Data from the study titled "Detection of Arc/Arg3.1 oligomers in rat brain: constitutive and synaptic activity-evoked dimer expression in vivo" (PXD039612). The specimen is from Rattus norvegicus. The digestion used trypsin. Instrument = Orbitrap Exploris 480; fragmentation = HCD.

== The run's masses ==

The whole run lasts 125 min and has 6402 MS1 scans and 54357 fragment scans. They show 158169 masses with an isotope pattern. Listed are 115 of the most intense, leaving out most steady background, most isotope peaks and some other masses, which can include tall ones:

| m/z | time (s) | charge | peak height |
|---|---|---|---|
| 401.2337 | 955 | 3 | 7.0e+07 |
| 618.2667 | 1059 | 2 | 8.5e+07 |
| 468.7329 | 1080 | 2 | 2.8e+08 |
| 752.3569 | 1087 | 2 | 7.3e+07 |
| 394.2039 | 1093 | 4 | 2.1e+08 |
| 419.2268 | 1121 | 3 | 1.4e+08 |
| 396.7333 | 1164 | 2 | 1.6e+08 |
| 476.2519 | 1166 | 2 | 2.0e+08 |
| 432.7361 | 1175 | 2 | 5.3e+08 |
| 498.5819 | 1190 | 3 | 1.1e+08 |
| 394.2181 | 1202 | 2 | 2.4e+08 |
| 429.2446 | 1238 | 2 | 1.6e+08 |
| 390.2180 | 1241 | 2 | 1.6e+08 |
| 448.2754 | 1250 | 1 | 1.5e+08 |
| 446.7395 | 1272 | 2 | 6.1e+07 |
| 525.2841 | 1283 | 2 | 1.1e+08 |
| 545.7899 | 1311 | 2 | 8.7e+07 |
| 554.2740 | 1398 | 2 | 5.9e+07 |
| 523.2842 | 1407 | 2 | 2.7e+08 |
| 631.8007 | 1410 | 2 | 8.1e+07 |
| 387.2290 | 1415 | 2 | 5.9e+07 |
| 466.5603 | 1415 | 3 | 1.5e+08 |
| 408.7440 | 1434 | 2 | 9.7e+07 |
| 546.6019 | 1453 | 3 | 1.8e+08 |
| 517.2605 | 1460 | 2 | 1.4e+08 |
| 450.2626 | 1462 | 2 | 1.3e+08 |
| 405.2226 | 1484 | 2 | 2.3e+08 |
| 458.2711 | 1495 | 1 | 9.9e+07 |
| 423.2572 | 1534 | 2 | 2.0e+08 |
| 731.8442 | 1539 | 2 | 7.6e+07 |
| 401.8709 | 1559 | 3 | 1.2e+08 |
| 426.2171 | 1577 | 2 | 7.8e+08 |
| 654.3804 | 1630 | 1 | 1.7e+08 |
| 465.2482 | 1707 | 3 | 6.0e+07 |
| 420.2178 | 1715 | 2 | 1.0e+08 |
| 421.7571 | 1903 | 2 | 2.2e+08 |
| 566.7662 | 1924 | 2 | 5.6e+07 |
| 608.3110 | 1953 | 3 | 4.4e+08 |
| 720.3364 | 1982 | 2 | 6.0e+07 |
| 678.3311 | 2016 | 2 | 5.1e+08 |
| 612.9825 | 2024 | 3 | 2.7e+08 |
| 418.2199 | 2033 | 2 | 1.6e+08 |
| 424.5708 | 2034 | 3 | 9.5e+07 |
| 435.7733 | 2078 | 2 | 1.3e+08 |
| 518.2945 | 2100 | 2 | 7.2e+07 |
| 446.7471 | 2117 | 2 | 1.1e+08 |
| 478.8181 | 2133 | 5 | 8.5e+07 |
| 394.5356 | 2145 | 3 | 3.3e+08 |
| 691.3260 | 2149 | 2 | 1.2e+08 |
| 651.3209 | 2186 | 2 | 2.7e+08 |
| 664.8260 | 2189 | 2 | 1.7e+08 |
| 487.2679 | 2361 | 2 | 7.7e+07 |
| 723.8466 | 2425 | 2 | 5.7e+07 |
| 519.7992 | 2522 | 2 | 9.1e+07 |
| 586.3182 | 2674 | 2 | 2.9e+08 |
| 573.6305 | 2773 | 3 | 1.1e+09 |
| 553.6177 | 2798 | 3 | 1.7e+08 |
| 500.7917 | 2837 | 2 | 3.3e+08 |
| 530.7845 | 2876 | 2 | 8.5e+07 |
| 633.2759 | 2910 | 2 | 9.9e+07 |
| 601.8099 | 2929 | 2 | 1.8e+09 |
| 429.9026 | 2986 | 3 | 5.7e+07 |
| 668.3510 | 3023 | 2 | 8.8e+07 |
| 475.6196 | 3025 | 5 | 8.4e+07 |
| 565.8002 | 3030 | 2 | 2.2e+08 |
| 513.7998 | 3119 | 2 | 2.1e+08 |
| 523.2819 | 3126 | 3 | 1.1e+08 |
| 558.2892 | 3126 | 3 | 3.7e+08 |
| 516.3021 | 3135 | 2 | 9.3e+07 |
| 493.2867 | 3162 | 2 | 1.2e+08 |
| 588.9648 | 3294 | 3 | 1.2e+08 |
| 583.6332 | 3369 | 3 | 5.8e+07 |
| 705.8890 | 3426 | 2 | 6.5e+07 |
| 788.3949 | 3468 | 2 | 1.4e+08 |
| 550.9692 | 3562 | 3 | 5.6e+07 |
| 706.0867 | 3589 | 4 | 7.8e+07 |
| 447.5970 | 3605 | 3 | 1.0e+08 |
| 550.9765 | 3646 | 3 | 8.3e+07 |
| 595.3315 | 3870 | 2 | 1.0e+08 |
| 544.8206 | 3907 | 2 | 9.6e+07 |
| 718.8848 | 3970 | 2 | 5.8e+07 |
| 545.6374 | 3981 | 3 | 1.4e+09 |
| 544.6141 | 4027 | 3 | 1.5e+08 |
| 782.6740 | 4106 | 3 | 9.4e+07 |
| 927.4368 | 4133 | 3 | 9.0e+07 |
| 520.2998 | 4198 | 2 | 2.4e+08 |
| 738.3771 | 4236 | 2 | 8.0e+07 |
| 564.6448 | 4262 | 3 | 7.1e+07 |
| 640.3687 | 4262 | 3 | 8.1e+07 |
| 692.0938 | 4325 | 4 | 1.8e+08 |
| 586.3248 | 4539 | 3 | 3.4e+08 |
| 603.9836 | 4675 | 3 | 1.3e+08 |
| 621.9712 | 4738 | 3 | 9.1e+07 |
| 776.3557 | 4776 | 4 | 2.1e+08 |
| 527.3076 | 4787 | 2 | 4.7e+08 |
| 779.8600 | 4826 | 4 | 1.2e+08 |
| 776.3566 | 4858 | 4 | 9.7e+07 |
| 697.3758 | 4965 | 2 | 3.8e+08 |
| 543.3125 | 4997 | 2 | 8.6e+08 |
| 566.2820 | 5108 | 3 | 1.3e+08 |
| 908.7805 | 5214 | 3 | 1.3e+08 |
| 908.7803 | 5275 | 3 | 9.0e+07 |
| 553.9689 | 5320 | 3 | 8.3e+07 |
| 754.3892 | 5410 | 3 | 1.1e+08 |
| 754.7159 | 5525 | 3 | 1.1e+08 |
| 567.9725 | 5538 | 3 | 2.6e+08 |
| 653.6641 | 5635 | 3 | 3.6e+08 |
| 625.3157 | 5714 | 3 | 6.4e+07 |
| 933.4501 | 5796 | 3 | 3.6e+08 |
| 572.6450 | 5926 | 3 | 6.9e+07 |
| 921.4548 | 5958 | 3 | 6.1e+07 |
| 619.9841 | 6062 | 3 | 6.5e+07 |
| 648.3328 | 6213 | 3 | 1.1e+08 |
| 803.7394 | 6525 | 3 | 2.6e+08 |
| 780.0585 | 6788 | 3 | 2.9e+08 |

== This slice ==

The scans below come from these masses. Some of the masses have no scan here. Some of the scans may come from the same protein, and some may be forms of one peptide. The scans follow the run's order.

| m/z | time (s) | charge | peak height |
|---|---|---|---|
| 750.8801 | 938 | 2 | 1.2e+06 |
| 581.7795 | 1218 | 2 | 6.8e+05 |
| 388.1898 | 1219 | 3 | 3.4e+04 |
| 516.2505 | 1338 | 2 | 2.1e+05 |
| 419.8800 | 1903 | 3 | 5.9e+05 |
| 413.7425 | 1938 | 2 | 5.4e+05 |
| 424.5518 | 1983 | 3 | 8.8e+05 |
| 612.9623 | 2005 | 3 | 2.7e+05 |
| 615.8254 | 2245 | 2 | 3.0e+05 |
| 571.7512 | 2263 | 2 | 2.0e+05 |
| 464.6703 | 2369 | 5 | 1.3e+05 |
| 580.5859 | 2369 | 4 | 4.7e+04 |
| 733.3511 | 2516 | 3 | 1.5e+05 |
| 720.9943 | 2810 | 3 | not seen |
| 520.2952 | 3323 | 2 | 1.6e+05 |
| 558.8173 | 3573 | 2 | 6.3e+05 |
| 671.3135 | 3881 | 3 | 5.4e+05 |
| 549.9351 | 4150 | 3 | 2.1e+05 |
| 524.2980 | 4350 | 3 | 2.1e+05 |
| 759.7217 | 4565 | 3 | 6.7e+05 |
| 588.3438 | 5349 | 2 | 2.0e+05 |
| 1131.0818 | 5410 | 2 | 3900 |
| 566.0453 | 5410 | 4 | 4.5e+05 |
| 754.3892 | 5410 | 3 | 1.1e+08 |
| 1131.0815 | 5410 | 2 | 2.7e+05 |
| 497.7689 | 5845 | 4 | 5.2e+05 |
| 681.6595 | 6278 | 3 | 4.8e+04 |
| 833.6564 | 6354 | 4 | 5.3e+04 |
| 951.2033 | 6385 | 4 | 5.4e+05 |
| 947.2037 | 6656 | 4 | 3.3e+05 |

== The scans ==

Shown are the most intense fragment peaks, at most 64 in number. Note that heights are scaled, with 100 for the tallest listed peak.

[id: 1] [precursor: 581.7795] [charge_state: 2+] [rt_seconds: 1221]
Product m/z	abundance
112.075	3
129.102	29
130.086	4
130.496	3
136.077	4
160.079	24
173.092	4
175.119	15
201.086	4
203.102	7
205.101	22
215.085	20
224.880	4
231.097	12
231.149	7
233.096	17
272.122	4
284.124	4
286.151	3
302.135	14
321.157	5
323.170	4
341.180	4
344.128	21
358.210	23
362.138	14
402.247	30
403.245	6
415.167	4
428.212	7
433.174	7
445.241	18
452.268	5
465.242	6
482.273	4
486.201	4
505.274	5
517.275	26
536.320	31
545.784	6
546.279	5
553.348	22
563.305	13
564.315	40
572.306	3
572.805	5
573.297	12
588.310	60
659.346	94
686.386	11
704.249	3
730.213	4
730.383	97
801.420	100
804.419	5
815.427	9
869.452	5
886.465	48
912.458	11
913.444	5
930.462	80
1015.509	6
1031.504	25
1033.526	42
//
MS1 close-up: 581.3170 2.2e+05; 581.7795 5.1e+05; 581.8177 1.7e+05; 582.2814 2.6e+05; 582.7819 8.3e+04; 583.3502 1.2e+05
Annotation:
int(EA-CO) 173.092
y1 175.119
int(EA) 201.086
int(TE-CO) 203.102
a2 205.101
b2-H2O 215.085
int(TE) 231.097
b2 233.096
int(EAA) 272.122
int(TEA-H2O) 284.124
y2-NH3 286.151
int(TEA) 302.135
b3-H2O 344.128
b3 362.138
y3 402.247
b4-H2O 415.167
b4 433.174
b5-H2O 486.201
y4 517.275
y5 588.310
y6 659.346
y7 730.383
y8 801.420
y9-H2O 912.458
y9-NH3 913.444
y9 930.462
y10 1031.504
Candidates, best first:
1. MTEAAAADVQR, 99%
Protein: Cytosolic non-specific dipeptidase (Cndp2, Q6Q0N1)

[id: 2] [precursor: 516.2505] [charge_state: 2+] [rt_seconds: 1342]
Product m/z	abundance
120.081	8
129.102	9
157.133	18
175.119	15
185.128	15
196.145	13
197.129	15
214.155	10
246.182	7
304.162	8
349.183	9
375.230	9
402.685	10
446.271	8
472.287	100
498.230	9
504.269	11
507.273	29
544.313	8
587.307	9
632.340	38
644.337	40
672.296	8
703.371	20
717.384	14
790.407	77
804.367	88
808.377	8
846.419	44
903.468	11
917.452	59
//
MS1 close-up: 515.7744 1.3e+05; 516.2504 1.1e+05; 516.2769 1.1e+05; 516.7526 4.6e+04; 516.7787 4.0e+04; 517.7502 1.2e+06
Annotation:
y1 175.119
y3 375.230
y7++ 402.685
y4 472.287
y5 587.307
y6 644.337
y7 804.367
Candidates, best first:
1. AGVC(+57.02)GDPSLR, 99%
Protein: Spermatogenesis associated 2-like (Spata2L, A0ABK0M6R4)

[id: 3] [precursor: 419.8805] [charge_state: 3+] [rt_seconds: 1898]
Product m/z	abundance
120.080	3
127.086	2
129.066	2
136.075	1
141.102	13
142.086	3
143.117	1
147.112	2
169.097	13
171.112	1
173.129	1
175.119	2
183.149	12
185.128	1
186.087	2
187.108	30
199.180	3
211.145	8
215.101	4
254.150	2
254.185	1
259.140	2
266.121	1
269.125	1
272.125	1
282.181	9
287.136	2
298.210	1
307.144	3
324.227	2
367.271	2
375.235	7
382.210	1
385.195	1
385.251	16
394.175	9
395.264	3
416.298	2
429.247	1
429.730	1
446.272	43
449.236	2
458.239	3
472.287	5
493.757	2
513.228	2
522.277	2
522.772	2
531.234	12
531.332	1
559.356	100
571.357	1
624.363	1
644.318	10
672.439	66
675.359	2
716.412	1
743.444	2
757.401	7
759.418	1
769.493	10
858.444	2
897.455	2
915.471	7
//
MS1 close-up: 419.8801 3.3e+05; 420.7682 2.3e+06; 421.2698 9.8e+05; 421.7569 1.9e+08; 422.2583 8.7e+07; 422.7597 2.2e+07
Annotation:
y1 147.112
int(GAG) 186.087
a2 187.108
b2 215.101
y4++ 266.121
b3 272.125
int(GAGT) 287.136
y2 307.144
y3 394.175
y7++ 429.730
y8-H2O++ 449.236
y8++ 458.239
y9++ 493.757
y4-H2O 513.228
y4 531.234
y5 644.318
y6 757.401
y7 858.444
y8-H2O 897.455
y8 915.471
Candidates, best first:
1. DVGAGTLLHSC(+57.02)K, 99%
Protein: Cytosolic non-specific dipeptidase (Cndp2, Q6Q0N1)

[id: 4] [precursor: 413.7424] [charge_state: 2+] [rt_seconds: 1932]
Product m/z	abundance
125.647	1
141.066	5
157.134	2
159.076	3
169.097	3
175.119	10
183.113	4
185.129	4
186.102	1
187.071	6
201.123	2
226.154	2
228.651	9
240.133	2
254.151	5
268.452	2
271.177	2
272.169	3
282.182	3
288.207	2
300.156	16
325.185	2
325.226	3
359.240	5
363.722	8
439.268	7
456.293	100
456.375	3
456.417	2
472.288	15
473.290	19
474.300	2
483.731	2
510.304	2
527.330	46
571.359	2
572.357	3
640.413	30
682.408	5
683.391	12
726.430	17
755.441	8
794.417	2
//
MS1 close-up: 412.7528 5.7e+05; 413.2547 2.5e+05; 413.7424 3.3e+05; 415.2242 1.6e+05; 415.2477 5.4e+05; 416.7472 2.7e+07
Annotation:
int(LA-CO) 157.134
a2 159.076
int(AP) 169.097
y1 175.119
int(LA) 185.129
b2 187.071
y4++ 228.651
int(APA) 240.133
y2-NH3 271.177
int(LAP) 282.182
y2 288.207
b3 300.156
y3 359.240
y4-NH3 439.268
y4 456.293
y5-NH3 510.304
y5 527.330
y6 640.413
y7 755.441
Candidates, best first:
1. ADLAPALR, 99%
Protein: Spermatogenesis associated 2-like (Spata2L, A0ABK0M6R4)

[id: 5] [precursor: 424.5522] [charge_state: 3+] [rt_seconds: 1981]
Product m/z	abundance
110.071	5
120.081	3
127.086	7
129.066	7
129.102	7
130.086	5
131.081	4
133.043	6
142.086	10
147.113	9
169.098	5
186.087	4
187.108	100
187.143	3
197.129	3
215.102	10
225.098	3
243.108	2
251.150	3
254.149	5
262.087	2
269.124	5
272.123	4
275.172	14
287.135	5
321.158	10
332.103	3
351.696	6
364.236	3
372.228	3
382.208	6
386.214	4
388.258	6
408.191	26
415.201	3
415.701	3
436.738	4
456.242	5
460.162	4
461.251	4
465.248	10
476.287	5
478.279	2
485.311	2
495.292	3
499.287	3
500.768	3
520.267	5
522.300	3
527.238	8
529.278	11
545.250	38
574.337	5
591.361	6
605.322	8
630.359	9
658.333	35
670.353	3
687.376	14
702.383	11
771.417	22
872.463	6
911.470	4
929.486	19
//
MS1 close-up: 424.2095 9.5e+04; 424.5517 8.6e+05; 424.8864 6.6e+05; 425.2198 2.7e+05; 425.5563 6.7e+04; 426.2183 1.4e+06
Relative to scan 3, this peptide measures about 14.02 Da heavier. Recurring here: scan 3's b2, b3 and y1. Moved by the same mass: scan 3's y2 to 321.158, y3 to 408.191, y4 to 545.250, y5 to 658.333, y6 to 771.417.
Annotation:
immonium H 110.071
int(GA) 129.066
y1-H2O 129.102
y1-NH3 130.086
y1 147.113
int(GAG) 186.087
a2 187.108
b2 215.102
int(HS) 225.098
int(LH) 251.150
int(SC(+71.04)) 262.087
b3 272.123
int(GAGT) 287.135
y2 321.158
int(LLH) 364.236
y6++ 386.214
y3 408.191
y7++ 436.738
y8-H2O++ 456.242
y8++ 465.248
y9++ 500.768
y10-H2O++ 520.267
y4-H2O 527.238
y10++ 529.278
y4 545.250
y5 658.333
y6 771.417
y7 872.463
y8-H2O 911.470
y8 929.486
Candidates, best first:
1. DVGAGTLLHSC(+71.04)K, 75%
Protein: Cytosolic non-specific dipeptidase (Cndp2, Q6Q0N1), if the peptide is right

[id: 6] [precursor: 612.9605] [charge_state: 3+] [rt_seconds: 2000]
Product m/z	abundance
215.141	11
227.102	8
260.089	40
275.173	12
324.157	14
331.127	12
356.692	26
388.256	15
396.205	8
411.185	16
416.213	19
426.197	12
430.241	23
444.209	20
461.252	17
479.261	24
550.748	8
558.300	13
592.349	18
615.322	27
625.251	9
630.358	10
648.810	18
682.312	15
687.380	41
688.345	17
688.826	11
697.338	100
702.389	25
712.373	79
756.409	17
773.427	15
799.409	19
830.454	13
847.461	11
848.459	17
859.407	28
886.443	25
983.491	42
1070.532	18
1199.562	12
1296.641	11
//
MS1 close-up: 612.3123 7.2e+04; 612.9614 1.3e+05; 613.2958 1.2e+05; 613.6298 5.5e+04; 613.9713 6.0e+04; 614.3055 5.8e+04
Annotation:
int(PE) 227.102
b3 260.089
int(PPE) 324.157
y7++ 356.692
int(PPES) 411.185
a5 416.213
b5-H2O 426.197
y4 430.241
b5 444.209
y5 558.300
y6 615.322
y13++ 648.810
y14-H2O++ 688.345
y14-NH3++ 688.826
y14++ 697.338
y7 712.373
y8 799.409
y9 886.443
y10 983.491
y11 1070.532
y12 1199.562
y13 1296.641
Candidates, best first:
1. SGDLAPPESPSSPGQASPR, 99%
Protein: Spermatogenesis associated 2-like (Spata2L, A0ABK0M6R4)

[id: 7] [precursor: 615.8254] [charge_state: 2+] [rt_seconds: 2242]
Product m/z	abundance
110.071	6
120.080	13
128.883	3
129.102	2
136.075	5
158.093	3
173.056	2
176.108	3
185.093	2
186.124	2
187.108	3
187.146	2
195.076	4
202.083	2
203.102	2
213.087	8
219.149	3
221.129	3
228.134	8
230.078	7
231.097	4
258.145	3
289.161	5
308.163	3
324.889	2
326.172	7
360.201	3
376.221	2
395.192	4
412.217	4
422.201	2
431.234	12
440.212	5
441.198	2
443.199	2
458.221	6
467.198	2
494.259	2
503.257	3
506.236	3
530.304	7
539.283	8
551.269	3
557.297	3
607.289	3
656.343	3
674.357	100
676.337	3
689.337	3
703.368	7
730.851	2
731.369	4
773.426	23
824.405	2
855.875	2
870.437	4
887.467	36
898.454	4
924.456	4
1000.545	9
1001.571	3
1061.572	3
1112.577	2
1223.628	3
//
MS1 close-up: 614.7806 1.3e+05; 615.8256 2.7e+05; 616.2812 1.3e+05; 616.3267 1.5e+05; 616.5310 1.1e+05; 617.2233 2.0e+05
Annotation:
y1-NH3 158.093
int(SV) 187.108
a2 203.102
b2-H2O 213.087
int(LN) 228.134
b2 231.097
int(SVA) 258.145
y3 289.161
b3-H2O 326.172
y4 360.201
y5 431.234
b4-H2O 440.212
b4-NH3 441.198
b4 458.221
y6 530.304
b5-H2O 539.283
b5 557.297
y8-H2O 656.343
y8 674.357
y9 773.426
y10-NH3 870.437
y10 887.467
y11 1000.545
Candidates, best first:
1. ETLNVGSVAAGGR, 99%
Protein: histidine--tRNA ligase (Hars2, F1M9C9)

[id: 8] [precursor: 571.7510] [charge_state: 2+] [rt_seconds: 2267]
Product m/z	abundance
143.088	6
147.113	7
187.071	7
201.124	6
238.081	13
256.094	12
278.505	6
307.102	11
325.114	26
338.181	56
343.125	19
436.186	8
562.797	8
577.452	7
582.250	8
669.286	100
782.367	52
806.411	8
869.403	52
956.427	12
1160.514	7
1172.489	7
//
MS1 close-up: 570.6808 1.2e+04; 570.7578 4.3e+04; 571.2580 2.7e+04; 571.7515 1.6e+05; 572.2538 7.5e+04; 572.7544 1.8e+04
Annotation:
b2 187.071
int(SL) 201.124
b3-H2O 256.094
y2 338.181
b4-H2O 343.125
y3-NH3 436.186
y4 582.250
y5 669.286
y6 782.367
y7 869.403
y8 956.427
Candidates, best first:
1. (+42.01)-GSSSLSEDYR, 99%
Protein: Spermatogenesis associated 2-like (Spata2L, A0ABK0M6R4)

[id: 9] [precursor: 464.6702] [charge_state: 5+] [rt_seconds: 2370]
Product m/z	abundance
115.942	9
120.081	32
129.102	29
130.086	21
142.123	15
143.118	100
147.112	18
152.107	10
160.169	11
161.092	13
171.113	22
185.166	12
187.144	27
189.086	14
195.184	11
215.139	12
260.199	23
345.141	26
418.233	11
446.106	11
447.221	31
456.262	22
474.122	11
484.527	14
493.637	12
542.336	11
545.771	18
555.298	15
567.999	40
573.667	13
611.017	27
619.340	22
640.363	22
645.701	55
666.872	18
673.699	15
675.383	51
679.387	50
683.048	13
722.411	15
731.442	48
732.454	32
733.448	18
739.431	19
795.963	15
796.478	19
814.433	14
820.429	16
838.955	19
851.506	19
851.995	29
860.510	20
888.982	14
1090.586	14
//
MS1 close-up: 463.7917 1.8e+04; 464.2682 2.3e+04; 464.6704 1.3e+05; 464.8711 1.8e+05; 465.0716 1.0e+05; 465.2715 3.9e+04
Annotation:
immonium F 120.081
y1-H2O 129.102
y1-NH3 130.086
a2 143.118
y1 147.112
int(TS-CO) 161.092
b2 171.113
y3++ 187.144
int(TS) 189.086
int(LT) 215.139
y2 260.199
int(SEQ) 345.141
y14+++ 573.667
y16+++ 645.701
b12++ 666.872
y11++ 675.383
y17+++ 679.387
y6 731.442
y12++ 739.431
y13++ 795.963
y14-NH3++ 851.506
Candidates, best first:
1. AVLTSEQLKPHQQKPNFIIK, 99%
Protein: histidine--tRNA ligase (Hars2, F1M9C9)

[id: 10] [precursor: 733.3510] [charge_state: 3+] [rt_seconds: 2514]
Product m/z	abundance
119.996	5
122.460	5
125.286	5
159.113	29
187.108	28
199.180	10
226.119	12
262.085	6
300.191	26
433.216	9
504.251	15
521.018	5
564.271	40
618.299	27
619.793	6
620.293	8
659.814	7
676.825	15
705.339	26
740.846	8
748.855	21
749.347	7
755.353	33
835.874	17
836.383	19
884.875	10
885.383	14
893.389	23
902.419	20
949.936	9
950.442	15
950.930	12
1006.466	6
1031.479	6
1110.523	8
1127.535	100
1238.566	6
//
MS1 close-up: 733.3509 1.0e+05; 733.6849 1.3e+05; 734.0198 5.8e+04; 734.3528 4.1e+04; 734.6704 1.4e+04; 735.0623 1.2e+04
Annotation:
a2 159.113
b2 187.108
int(PQ) 226.119
int(C(+71.04)S) 262.085
b3 300.191
y4 433.216
y5 504.251
y10++ 564.271
y6 618.299
y11-NH3++ 619.793
y11-NH3++ iso1 620.293
y12++ 676.825
y13++ 705.339
y14++ 748.855
y7 755.353
y15++ 835.874
y15++ iso1 836.383
y16-NH3++ 884.875
y16-NH3++ iso1 885.383
y16++ 893.389
y8 902.419
y17++ 949.936
y17++ iso1 950.442
y18++ 1006.466
y10 1127.535
y11-NH3 1238.566
Candidates, best first:
1. SVIIDC(+71.04)SGPQPQFHNAGSNR, 90%
Protein: Similar to human chromosome 17 open reading frame 75 (C10h17orf75, D3ZEJ9)

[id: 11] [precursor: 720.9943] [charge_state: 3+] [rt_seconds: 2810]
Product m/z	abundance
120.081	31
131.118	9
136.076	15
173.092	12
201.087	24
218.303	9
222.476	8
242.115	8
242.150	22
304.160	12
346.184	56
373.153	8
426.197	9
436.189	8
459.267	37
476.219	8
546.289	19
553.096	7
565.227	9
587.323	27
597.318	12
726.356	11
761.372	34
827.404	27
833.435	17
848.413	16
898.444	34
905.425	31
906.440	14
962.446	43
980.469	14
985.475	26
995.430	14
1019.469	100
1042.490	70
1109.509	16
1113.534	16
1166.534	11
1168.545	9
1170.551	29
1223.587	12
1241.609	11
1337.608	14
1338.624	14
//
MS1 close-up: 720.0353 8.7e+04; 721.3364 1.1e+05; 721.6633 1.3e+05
Annotation:
immonium F 120.081
immonium Y 136.076
b2 242.150
y4 346.184
y5 459.267
y6 587.323
y7 761.372
y9 905.425
y10 962.446
y11 1019.469
y12 1166.534
y15 1337.608
Candidates, best first:
1. LQSSSASYGGGFGGGSC(+71.04)QLGGGR, 90%

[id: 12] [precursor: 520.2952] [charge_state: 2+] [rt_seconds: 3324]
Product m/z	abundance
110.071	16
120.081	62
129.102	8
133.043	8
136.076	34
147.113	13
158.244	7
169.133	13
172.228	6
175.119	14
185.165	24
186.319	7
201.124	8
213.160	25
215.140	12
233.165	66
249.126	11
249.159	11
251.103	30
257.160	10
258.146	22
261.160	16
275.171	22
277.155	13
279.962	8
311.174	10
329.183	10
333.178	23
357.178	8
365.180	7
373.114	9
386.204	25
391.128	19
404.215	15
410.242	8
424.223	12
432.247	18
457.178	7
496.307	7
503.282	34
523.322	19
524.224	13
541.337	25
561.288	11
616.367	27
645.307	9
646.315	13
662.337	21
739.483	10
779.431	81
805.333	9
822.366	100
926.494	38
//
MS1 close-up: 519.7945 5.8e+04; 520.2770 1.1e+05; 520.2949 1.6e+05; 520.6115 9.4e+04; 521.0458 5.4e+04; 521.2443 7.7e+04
Annotation:
immonium F 120.081
y1-H2O 129.102
immonium Y 136.076
y1 147.113
int(LV-CO) 185.165
int(LV) 213.160
a2 233.165
int(YL-CO) 249.159
y2-H2O 257.160
y2-NH3 258.146
b2 261.160
y2 275.171
int(YL) 277.155
int(VEQ) 357.178
y3-H2O 386.204
y3 404.215
b3 424.223
y4 503.282
y5 616.367
y6 779.431
y7 926.494
Candidates, best first:
1. IFYLVEQK, 99%
Protein: histidine--tRNA ligase (Hars2, F1M9C9)

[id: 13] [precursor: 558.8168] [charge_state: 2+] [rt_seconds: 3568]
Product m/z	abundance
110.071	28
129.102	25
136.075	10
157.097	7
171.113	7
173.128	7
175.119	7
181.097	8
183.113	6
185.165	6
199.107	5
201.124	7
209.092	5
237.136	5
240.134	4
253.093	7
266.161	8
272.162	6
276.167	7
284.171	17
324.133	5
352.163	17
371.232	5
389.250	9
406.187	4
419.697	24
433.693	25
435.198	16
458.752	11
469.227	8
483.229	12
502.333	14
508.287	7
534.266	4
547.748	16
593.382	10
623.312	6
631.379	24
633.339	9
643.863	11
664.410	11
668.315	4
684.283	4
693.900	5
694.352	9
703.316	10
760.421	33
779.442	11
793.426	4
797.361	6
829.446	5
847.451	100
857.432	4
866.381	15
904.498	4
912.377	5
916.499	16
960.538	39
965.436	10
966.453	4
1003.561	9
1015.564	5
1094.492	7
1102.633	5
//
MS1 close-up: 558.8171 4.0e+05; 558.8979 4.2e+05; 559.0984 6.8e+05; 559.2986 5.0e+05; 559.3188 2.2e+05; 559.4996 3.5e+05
Annotation:
a2 129.102
b2 157.097
y1 175.119
y2 276.167
y3 389.250
y4 502.333
y5 631.379
y6 760.421
y7-H2O 829.446
y7 847.451
y8 960.538
Candidates, best first:
1. GVLSEELLTR, 99%
Protein: Spermatogenesis associated 2-like (Spata2L, A0ABK0M6R4)

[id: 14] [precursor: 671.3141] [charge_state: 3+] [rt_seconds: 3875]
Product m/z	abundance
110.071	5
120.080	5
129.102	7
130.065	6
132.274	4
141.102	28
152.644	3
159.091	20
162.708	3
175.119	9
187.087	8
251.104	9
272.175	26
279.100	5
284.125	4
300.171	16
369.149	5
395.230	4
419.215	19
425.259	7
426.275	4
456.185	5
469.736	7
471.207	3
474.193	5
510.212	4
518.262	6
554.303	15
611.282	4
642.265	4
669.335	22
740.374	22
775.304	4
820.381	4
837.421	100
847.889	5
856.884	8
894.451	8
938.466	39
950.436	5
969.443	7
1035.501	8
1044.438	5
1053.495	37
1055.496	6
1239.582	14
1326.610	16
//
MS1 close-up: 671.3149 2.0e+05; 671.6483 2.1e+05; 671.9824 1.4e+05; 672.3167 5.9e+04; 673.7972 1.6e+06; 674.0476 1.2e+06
Annotation:
immonium H 110.071
immonium W 159.091
y1 175.119
a2 272.175
int(PAD) 284.125
b2 300.171
y7++ 419.215
y3 425.259
y8++ 469.736
y4 554.303
y10-H2O++ 611.282
y5 669.335
y6 740.374
y7 837.421
y16-H2O++ 847.889
y16++ 856.884
y8 938.466
y9 1053.495
y10 1239.582
y11 1326.610
Candidates, best first:
1. LWGSGGQSWDTPADELHR, 99%
Protein: Spermatogenesis associated 2-like (Spata2L, A0ABK0M6R4)

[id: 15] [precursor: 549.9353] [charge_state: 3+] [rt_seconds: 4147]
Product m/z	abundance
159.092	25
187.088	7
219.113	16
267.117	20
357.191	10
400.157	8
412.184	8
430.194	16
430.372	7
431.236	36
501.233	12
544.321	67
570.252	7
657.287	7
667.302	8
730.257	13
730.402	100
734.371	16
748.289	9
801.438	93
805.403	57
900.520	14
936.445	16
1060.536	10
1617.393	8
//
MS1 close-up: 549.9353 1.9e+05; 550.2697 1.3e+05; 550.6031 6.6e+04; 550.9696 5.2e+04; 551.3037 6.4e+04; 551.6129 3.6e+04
Annotation:
immonium W 159.092
y5-NH3++ 357.191
b5-H2O 412.184
b5 430.194
y3 431.236
b6 501.233
y4 544.321
b7-H2O 570.252
y5 730.402
b8 748.289
y6 801.438
y8 1060.536
Candidates, best first:
1. ASGDVASC(+57.02)VAWLQQR, 99%
Protein: Spermatogenesis associated 2-like (Spata2L, A0ABK0M6R4)

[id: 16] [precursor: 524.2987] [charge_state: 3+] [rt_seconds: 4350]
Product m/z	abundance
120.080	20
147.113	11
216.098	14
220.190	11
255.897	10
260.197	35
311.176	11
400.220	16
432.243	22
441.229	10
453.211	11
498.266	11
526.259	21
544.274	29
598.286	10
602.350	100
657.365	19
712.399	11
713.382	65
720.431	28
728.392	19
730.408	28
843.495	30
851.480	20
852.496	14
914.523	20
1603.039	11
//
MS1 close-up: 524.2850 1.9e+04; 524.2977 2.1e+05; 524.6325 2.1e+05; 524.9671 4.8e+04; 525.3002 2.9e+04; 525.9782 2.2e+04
Annotation:
y1 147.113
int(SQ) 216.098
y2 260.197
b3-H2O 311.176
int(SQLA) 400.220
y4 432.243
b5-H2O 526.259
b5 544.274
y6 602.350
b6 657.365
y7-H2O 712.399
y7-NH3 713.382
b7 728.392
y7 730.408
y8 843.495
y9 914.523
Candidates, best first:
1. LSQSQLALQGLGDLK, 99%
Protein: histidine--tRNA ligase (Hars2, F1M9C9)

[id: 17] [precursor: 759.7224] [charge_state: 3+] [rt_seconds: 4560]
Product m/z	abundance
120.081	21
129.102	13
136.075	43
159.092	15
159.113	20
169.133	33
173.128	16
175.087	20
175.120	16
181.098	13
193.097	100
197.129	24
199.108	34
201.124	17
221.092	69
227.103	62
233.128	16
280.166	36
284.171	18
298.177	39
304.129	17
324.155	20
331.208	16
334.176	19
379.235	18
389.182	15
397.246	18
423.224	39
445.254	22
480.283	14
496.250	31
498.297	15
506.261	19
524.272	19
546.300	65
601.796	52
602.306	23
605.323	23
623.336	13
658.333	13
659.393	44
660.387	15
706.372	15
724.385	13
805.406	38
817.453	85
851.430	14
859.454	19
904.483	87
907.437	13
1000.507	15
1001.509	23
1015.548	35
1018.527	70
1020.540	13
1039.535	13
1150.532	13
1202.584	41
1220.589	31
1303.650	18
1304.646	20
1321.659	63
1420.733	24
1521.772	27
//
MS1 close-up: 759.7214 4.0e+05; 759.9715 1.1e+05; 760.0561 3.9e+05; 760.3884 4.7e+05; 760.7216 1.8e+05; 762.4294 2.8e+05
Annotation:
immonium Y 136.075
immonium W 159.092
int(PV-CO) 169.133
int(VT-CO) 173.128
y1 175.120
a2 193.097
int(PV) 197.129
int(PE-CO) 199.108
int(VT) 201.124
b2 221.092
int(PE) 227.103
int(PVT-H2O) 280.166
int(PVT) 298.177
int(TW(+15.99)) 304.129
int(PEP) 324.155
y3 331.208
b3 334.176
int(PVTV) 397.246
int(PEPV) 423.224
y4 445.254
int(PEPVT) 524.272
y5 546.300
y11-H2O++ 601.796
y6 659.393
y8 817.453
y16++ 859.454
y9 904.483
y10-H2O 1000.507
y10-NH3 1001.509
y10 1018.527
y19-NH3++ 1020.540
b10-H2O 1039.535
y11-H2O 1202.584
y11 1220.589
y12-H2O 1303.650
y12-NH3 1304.646
y12 1321.659
y13 1420.733
y14 1521.772
Candidates, best first:
1. GYLPEPVTVTW(+15.99)NSGTLTNGVR, 90%

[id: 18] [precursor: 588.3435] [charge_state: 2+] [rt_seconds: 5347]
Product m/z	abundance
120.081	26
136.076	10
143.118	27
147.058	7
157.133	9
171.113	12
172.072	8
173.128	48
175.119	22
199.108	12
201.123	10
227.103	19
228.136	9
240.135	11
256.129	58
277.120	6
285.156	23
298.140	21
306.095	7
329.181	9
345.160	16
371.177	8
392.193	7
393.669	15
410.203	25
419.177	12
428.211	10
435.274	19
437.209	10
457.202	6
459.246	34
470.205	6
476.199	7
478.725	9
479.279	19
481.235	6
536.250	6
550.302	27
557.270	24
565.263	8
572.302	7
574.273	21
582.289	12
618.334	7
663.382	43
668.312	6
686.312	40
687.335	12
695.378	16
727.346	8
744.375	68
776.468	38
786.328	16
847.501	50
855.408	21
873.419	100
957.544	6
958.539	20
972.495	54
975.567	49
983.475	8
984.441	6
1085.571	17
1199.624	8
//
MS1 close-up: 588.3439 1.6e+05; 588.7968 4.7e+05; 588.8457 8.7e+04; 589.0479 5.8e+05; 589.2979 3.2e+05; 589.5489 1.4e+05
Annotation:
immonium F 120.081
a2 173.128
y1 175.119
b2 201.123
b3 329.181
y3 435.274
y8-H2O++ 479.279
y4 550.302
y5 663.382
y6 776.468
y7 847.501
y8-H2O 957.544
y8-NH3 958.539
y8 975.567
Candidates, best first:
1. TVQALIDFIR, 99%
Protein: Ubiquitin-like protein ATG12 (Atg12, Q2TBJ5)

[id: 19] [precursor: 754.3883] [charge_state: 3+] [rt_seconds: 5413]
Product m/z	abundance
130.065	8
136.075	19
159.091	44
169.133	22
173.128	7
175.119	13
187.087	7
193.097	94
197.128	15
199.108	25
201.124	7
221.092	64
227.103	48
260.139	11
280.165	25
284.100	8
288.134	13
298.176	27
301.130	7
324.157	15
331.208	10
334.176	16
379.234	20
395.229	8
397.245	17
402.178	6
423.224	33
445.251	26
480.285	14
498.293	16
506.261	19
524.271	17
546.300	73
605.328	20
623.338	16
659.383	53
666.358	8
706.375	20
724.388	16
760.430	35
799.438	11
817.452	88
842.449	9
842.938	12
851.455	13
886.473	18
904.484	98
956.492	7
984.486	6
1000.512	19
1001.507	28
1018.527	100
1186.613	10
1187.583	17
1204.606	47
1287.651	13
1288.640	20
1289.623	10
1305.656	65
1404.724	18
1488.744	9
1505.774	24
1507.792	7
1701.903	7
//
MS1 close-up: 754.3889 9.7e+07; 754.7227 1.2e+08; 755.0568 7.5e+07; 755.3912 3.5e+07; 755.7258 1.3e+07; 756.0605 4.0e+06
Compared with scan 17, the neutral mass is about 16.00 Da lighter. The peaks in common include scan 17's y1, y3, y4, y5, y6, y8, y9 and y10. Moved by the same mass, divided by the ion's charge: that scan's y11 to 1204.606, y12 to 1305.656, y13 to 1404.724, y14 to 1505.774, y16++ to 851.455.
Annotation:
immonium Y 136.075
immonium W 159.091
int(PV-CO) 169.133
int(VT-CO) 173.128
y1 175.119
a2 193.097
int(PV) 197.128
int(PE-CO) 199.108
int(VT) 201.124
b2 221.092
int(PE) 227.103
int(TW-CO) 260.139
int(PVT-H2O) 280.165
int(TW) 288.134
int(PVT) 298.176
int(WN) 301.130
int(PEP) 324.157
y3 331.208
b3 334.176
int(PVTV) 397.245
int(TWN) 402.178
int(PEPV) 423.224
y4 445.251
int(PVTVT) 498.293
int(PEPVT) 524.271
y5 546.300
int(PEPVTV) 623.338
y6 659.383
y7 760.430
y8-H2O 799.438
y8 817.452
y16-H2O++ 842.449
y16-NH3++ 842.938
y16++ 851.455
y9-H2O 886.473
y9 904.484
y10-H2O 1000.512
y10-NH3 1001.507
y10 1018.527
y11-NH3 1187.583
y11 1204.606
y12-H2O 1287.651
y12 1305.656
y13 1404.724
y14-NH3 1488.744
y14 1505.774
y16 1701.903
Candidates, best first:
1. GYLPEPVTVTWNSGTLTNGVR, 99%

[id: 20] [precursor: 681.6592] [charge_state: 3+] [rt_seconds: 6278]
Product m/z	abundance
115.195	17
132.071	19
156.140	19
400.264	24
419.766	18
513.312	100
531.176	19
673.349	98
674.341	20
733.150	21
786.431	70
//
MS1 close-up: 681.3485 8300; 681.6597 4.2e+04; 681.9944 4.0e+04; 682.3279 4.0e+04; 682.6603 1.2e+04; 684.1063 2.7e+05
Annotation:
y4 513.312
y5 673.349
y6 786.431
Candidates, best first:
1. SYLNSWYEDVLC(+57.02)PIQR, 60%
Protein: Similar to human chromosome 17 open reading frame 75 (C10h17orf75, D3ZEJ9), if the peptide is right

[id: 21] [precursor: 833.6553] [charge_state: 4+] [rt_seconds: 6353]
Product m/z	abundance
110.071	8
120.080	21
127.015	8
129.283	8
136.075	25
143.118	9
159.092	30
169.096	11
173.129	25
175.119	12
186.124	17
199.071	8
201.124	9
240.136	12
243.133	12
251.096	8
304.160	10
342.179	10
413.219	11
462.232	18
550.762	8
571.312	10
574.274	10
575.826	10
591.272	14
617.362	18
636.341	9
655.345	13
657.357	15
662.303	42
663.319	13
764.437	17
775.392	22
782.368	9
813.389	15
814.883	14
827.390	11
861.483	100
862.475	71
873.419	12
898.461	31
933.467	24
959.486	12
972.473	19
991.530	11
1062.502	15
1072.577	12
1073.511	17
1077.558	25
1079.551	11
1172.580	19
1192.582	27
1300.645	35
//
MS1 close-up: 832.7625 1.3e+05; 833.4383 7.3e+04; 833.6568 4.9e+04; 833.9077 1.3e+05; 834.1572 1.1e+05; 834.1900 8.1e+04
Annotation: no assignments
Candidates, best first: not identified

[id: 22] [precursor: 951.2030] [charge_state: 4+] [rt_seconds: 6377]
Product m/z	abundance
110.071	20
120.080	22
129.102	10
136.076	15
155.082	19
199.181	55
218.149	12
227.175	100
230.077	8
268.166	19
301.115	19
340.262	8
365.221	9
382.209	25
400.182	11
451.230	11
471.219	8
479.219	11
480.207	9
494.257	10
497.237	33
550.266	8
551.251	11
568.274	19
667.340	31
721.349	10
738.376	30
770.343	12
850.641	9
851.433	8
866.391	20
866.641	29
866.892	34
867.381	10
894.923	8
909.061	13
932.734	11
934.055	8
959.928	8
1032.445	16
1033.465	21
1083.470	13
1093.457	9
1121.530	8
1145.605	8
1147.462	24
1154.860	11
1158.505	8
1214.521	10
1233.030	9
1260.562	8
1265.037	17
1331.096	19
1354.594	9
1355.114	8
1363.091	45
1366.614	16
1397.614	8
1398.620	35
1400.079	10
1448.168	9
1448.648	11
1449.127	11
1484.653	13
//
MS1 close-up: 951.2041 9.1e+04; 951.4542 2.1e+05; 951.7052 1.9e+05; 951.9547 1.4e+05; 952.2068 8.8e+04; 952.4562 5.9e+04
Annotation:
immonium H 110.071
immonium F 120.080
y1-H2O 129.102
immonium Y 136.076
int(PG) 155.082
a2 199.181
y2 218.149
b2 227.175
int(ND) 230.077
int(IPG) 268.166
int(NDA) 301.115
b3 340.262
y3 365.221
int(PGIN) 382.209
y4 494.257
int(PGIND) 497.237
int(PGINDA) 568.274
y6 770.343
y30++++ 866.391
y30++++ iso1 866.641
y30++++ iso2 866.892
y22+++ 909.061
y23+++ 932.734
y8 1032.445
y17-H2O++ 1083.470
b21++ 1145.605
y9 1147.462
y30+++ 1154.860
y19++ 1214.521
y20-CH4SO++ 1233.030
y10 1260.562
y20++ 1265.037
y22-CH4SO++ 1331.096
y22-NH3++ 1354.594
y22++ 1363.091
y23-CH4SO++ 1366.614
y11 1397.614
y23++ 1398.620
y24++ 1448.168
y12-CH4SO 1448.648
Candidates, best first:
1. ILIPGINDAVAPVTDEEHELYDHIDFDM(+15.99)EEFAK, 90%
Protein: Cytosolic non-specific dipeptidase (Cndp2, Q6Q0N1)

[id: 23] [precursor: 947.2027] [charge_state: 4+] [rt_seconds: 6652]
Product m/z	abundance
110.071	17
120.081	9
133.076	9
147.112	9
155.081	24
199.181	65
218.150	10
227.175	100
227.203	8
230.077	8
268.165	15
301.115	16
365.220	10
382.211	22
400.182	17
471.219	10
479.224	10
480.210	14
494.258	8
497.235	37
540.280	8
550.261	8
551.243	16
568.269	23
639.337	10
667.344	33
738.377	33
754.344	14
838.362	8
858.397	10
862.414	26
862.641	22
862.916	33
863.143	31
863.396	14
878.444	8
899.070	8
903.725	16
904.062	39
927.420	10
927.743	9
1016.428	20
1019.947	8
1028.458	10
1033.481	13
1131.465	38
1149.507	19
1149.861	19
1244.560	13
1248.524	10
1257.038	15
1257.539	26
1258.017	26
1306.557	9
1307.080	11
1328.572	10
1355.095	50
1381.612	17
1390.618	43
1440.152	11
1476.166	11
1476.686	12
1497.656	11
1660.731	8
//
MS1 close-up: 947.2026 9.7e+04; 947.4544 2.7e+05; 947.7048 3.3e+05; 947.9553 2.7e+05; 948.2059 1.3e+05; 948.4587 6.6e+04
Against scan 22, this peptide measures about 16.00 Da lighter. The peaks in common include scan 22's b2, y2, y3 and y4. Shifted by that mass: scan 22's y6 to 754.344, y8 to 1016.428, y9 to 1131.465, y10 to 1244.560, y11 to 1381.612.
Annotation:
immonium H 110.071
immonium F 120.081
y1 147.112
int(PG) 155.081
a2 199.181
y2 218.150
b2 227.175
int(ND) 230.077
int(IPG) 268.165
int(NDA) 301.115
y3 365.220
int(PGIN) 382.211
int(GIND) 400.182
y4 494.258
int(PGIND) 497.235
int(PGINDA) 568.269
y6 754.344
y20+++ 838.362
y22+++ 903.725
y22+++ iso1 904.062
y23+++ 927.420
y8 1016.428
y16++ 1019.947
y9 1131.465
y30+++ 1149.507
y10 1244.560
y20-NH3++ 1248.524
y20++ 1257.038
y20++ iso1 1257.539
y21++ 1306.557
y22++ 1355.095
y11 1381.612
y23++ 1390.618
y24++ 1440.152
Candidates, best first:
1. ILIPGINDAVAPVTDEEHELYDHIDFDMEEFAK, 99%
Protein: Cytosolic non-specific dipeptidase (Cndp2, Q6Q0N1)

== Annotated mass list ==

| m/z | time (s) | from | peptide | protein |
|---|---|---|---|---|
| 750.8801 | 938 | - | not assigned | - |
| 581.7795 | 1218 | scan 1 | MTEAAAADVQR | Cndp2 |
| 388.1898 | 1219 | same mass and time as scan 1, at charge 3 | MTEAAAADVQR | Cndp2 |
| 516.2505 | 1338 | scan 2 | AGVC(+57.02)GDPSLR | Spata2L |
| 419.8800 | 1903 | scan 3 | DVGAGTLLHSC(+57.02)K | Cndp2 |
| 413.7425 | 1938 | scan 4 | ADLAPALR | Spata2L |
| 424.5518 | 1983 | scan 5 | DVGAGTLLHSC(+71.04)K (uncertain) | Cndp2, if the peptide is right |
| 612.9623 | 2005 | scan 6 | SGDLAPPESPSSPGQASPR | Spata2L |
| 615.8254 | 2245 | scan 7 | ETLNVGSVAAGGR | Hars2 |
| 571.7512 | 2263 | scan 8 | (+42.01)-GSSSLSEDYR | Spata2L |
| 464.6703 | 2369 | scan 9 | AVLTSEQLKPHQQKPNFIIK | Hars2 |
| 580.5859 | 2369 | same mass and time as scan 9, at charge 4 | AVLTSEQLKPHQQKPNFIIK | Hars2 |
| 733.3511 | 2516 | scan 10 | SVIIDC(+71.04)SGPQPQFHNAGSNR | C10h17orf75 |
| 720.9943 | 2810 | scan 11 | LQSSSASYGGGFGGGSC(+71.04)QLGGGR | - |
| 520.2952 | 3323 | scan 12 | IFYLVEQK | Hars2 |
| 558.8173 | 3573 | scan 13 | GVLSEELLTR | Spata2L |
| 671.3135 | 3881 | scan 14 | LWGSGGQSWDTPADELHR | Spata2L |
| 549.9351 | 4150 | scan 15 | ASGDVASC(+57.02)VAWLQQR | Spata2L |
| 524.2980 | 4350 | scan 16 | LSQSQLALQGLGDLK | Hars2 |
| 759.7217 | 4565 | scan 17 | GYLPEPVTVTW(+15.99)NSGTLTNGVR | - |
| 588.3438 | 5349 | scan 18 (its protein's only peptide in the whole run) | TVQALIDFIR | Atg12 (rests on one peptide) |
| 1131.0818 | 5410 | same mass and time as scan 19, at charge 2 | GYLPEPVTVTWNSGTLTNGVR | - |
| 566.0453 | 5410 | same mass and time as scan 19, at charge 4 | GYLPEPVTVTWNSGTLTNGVR | - |
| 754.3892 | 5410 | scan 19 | GYLPEPVTVTWNSGTLTNGVR | - |
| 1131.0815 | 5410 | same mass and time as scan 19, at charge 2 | GYLPEPVTVTWNSGTLTNGVR | - |
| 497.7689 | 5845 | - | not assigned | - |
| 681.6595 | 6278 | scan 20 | SYLNSWYEDVLC(+57.02)PIQR (uncertain) | C10h17orf75, if the peptide is right |
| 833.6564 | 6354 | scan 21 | not assigned | - |
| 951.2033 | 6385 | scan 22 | ILIPGINDAVAPVTDEEHELYDHIDFDM(+15.99)EEFAK | Cndp2 |
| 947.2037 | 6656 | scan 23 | ILIPGINDAVAPVTDEEHELYDHIDFDMEEFAK | Cndp2 |

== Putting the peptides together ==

- Scans 1, 3, 22 and 23: 3 peptides of Cytosolic non-specific dipeptidase (Cndp2, Q6Q0N1). These scans cover residues 44-54 and 257-301 of its 475 residues. Scan 5 may belong here too.
- Scans 2, 4, 6, 8, 13, 14 and 15: 7 peptides of Spermatogenesis associated 2-like (Spata2L, A0ABK0M6R4). These scans cover residues 2-11, 23-32, 65-72, 113-122, 188-202, 269-286 and 318-336 of its 449 residues.
- Scans 7, 9, 12 and 16: 4 peptides of histidine--tRNA ligase (Hars2, F1M9C9). These scans cover residues 40-59, 291-305, 352-364 and 391-398 of its 507 residues.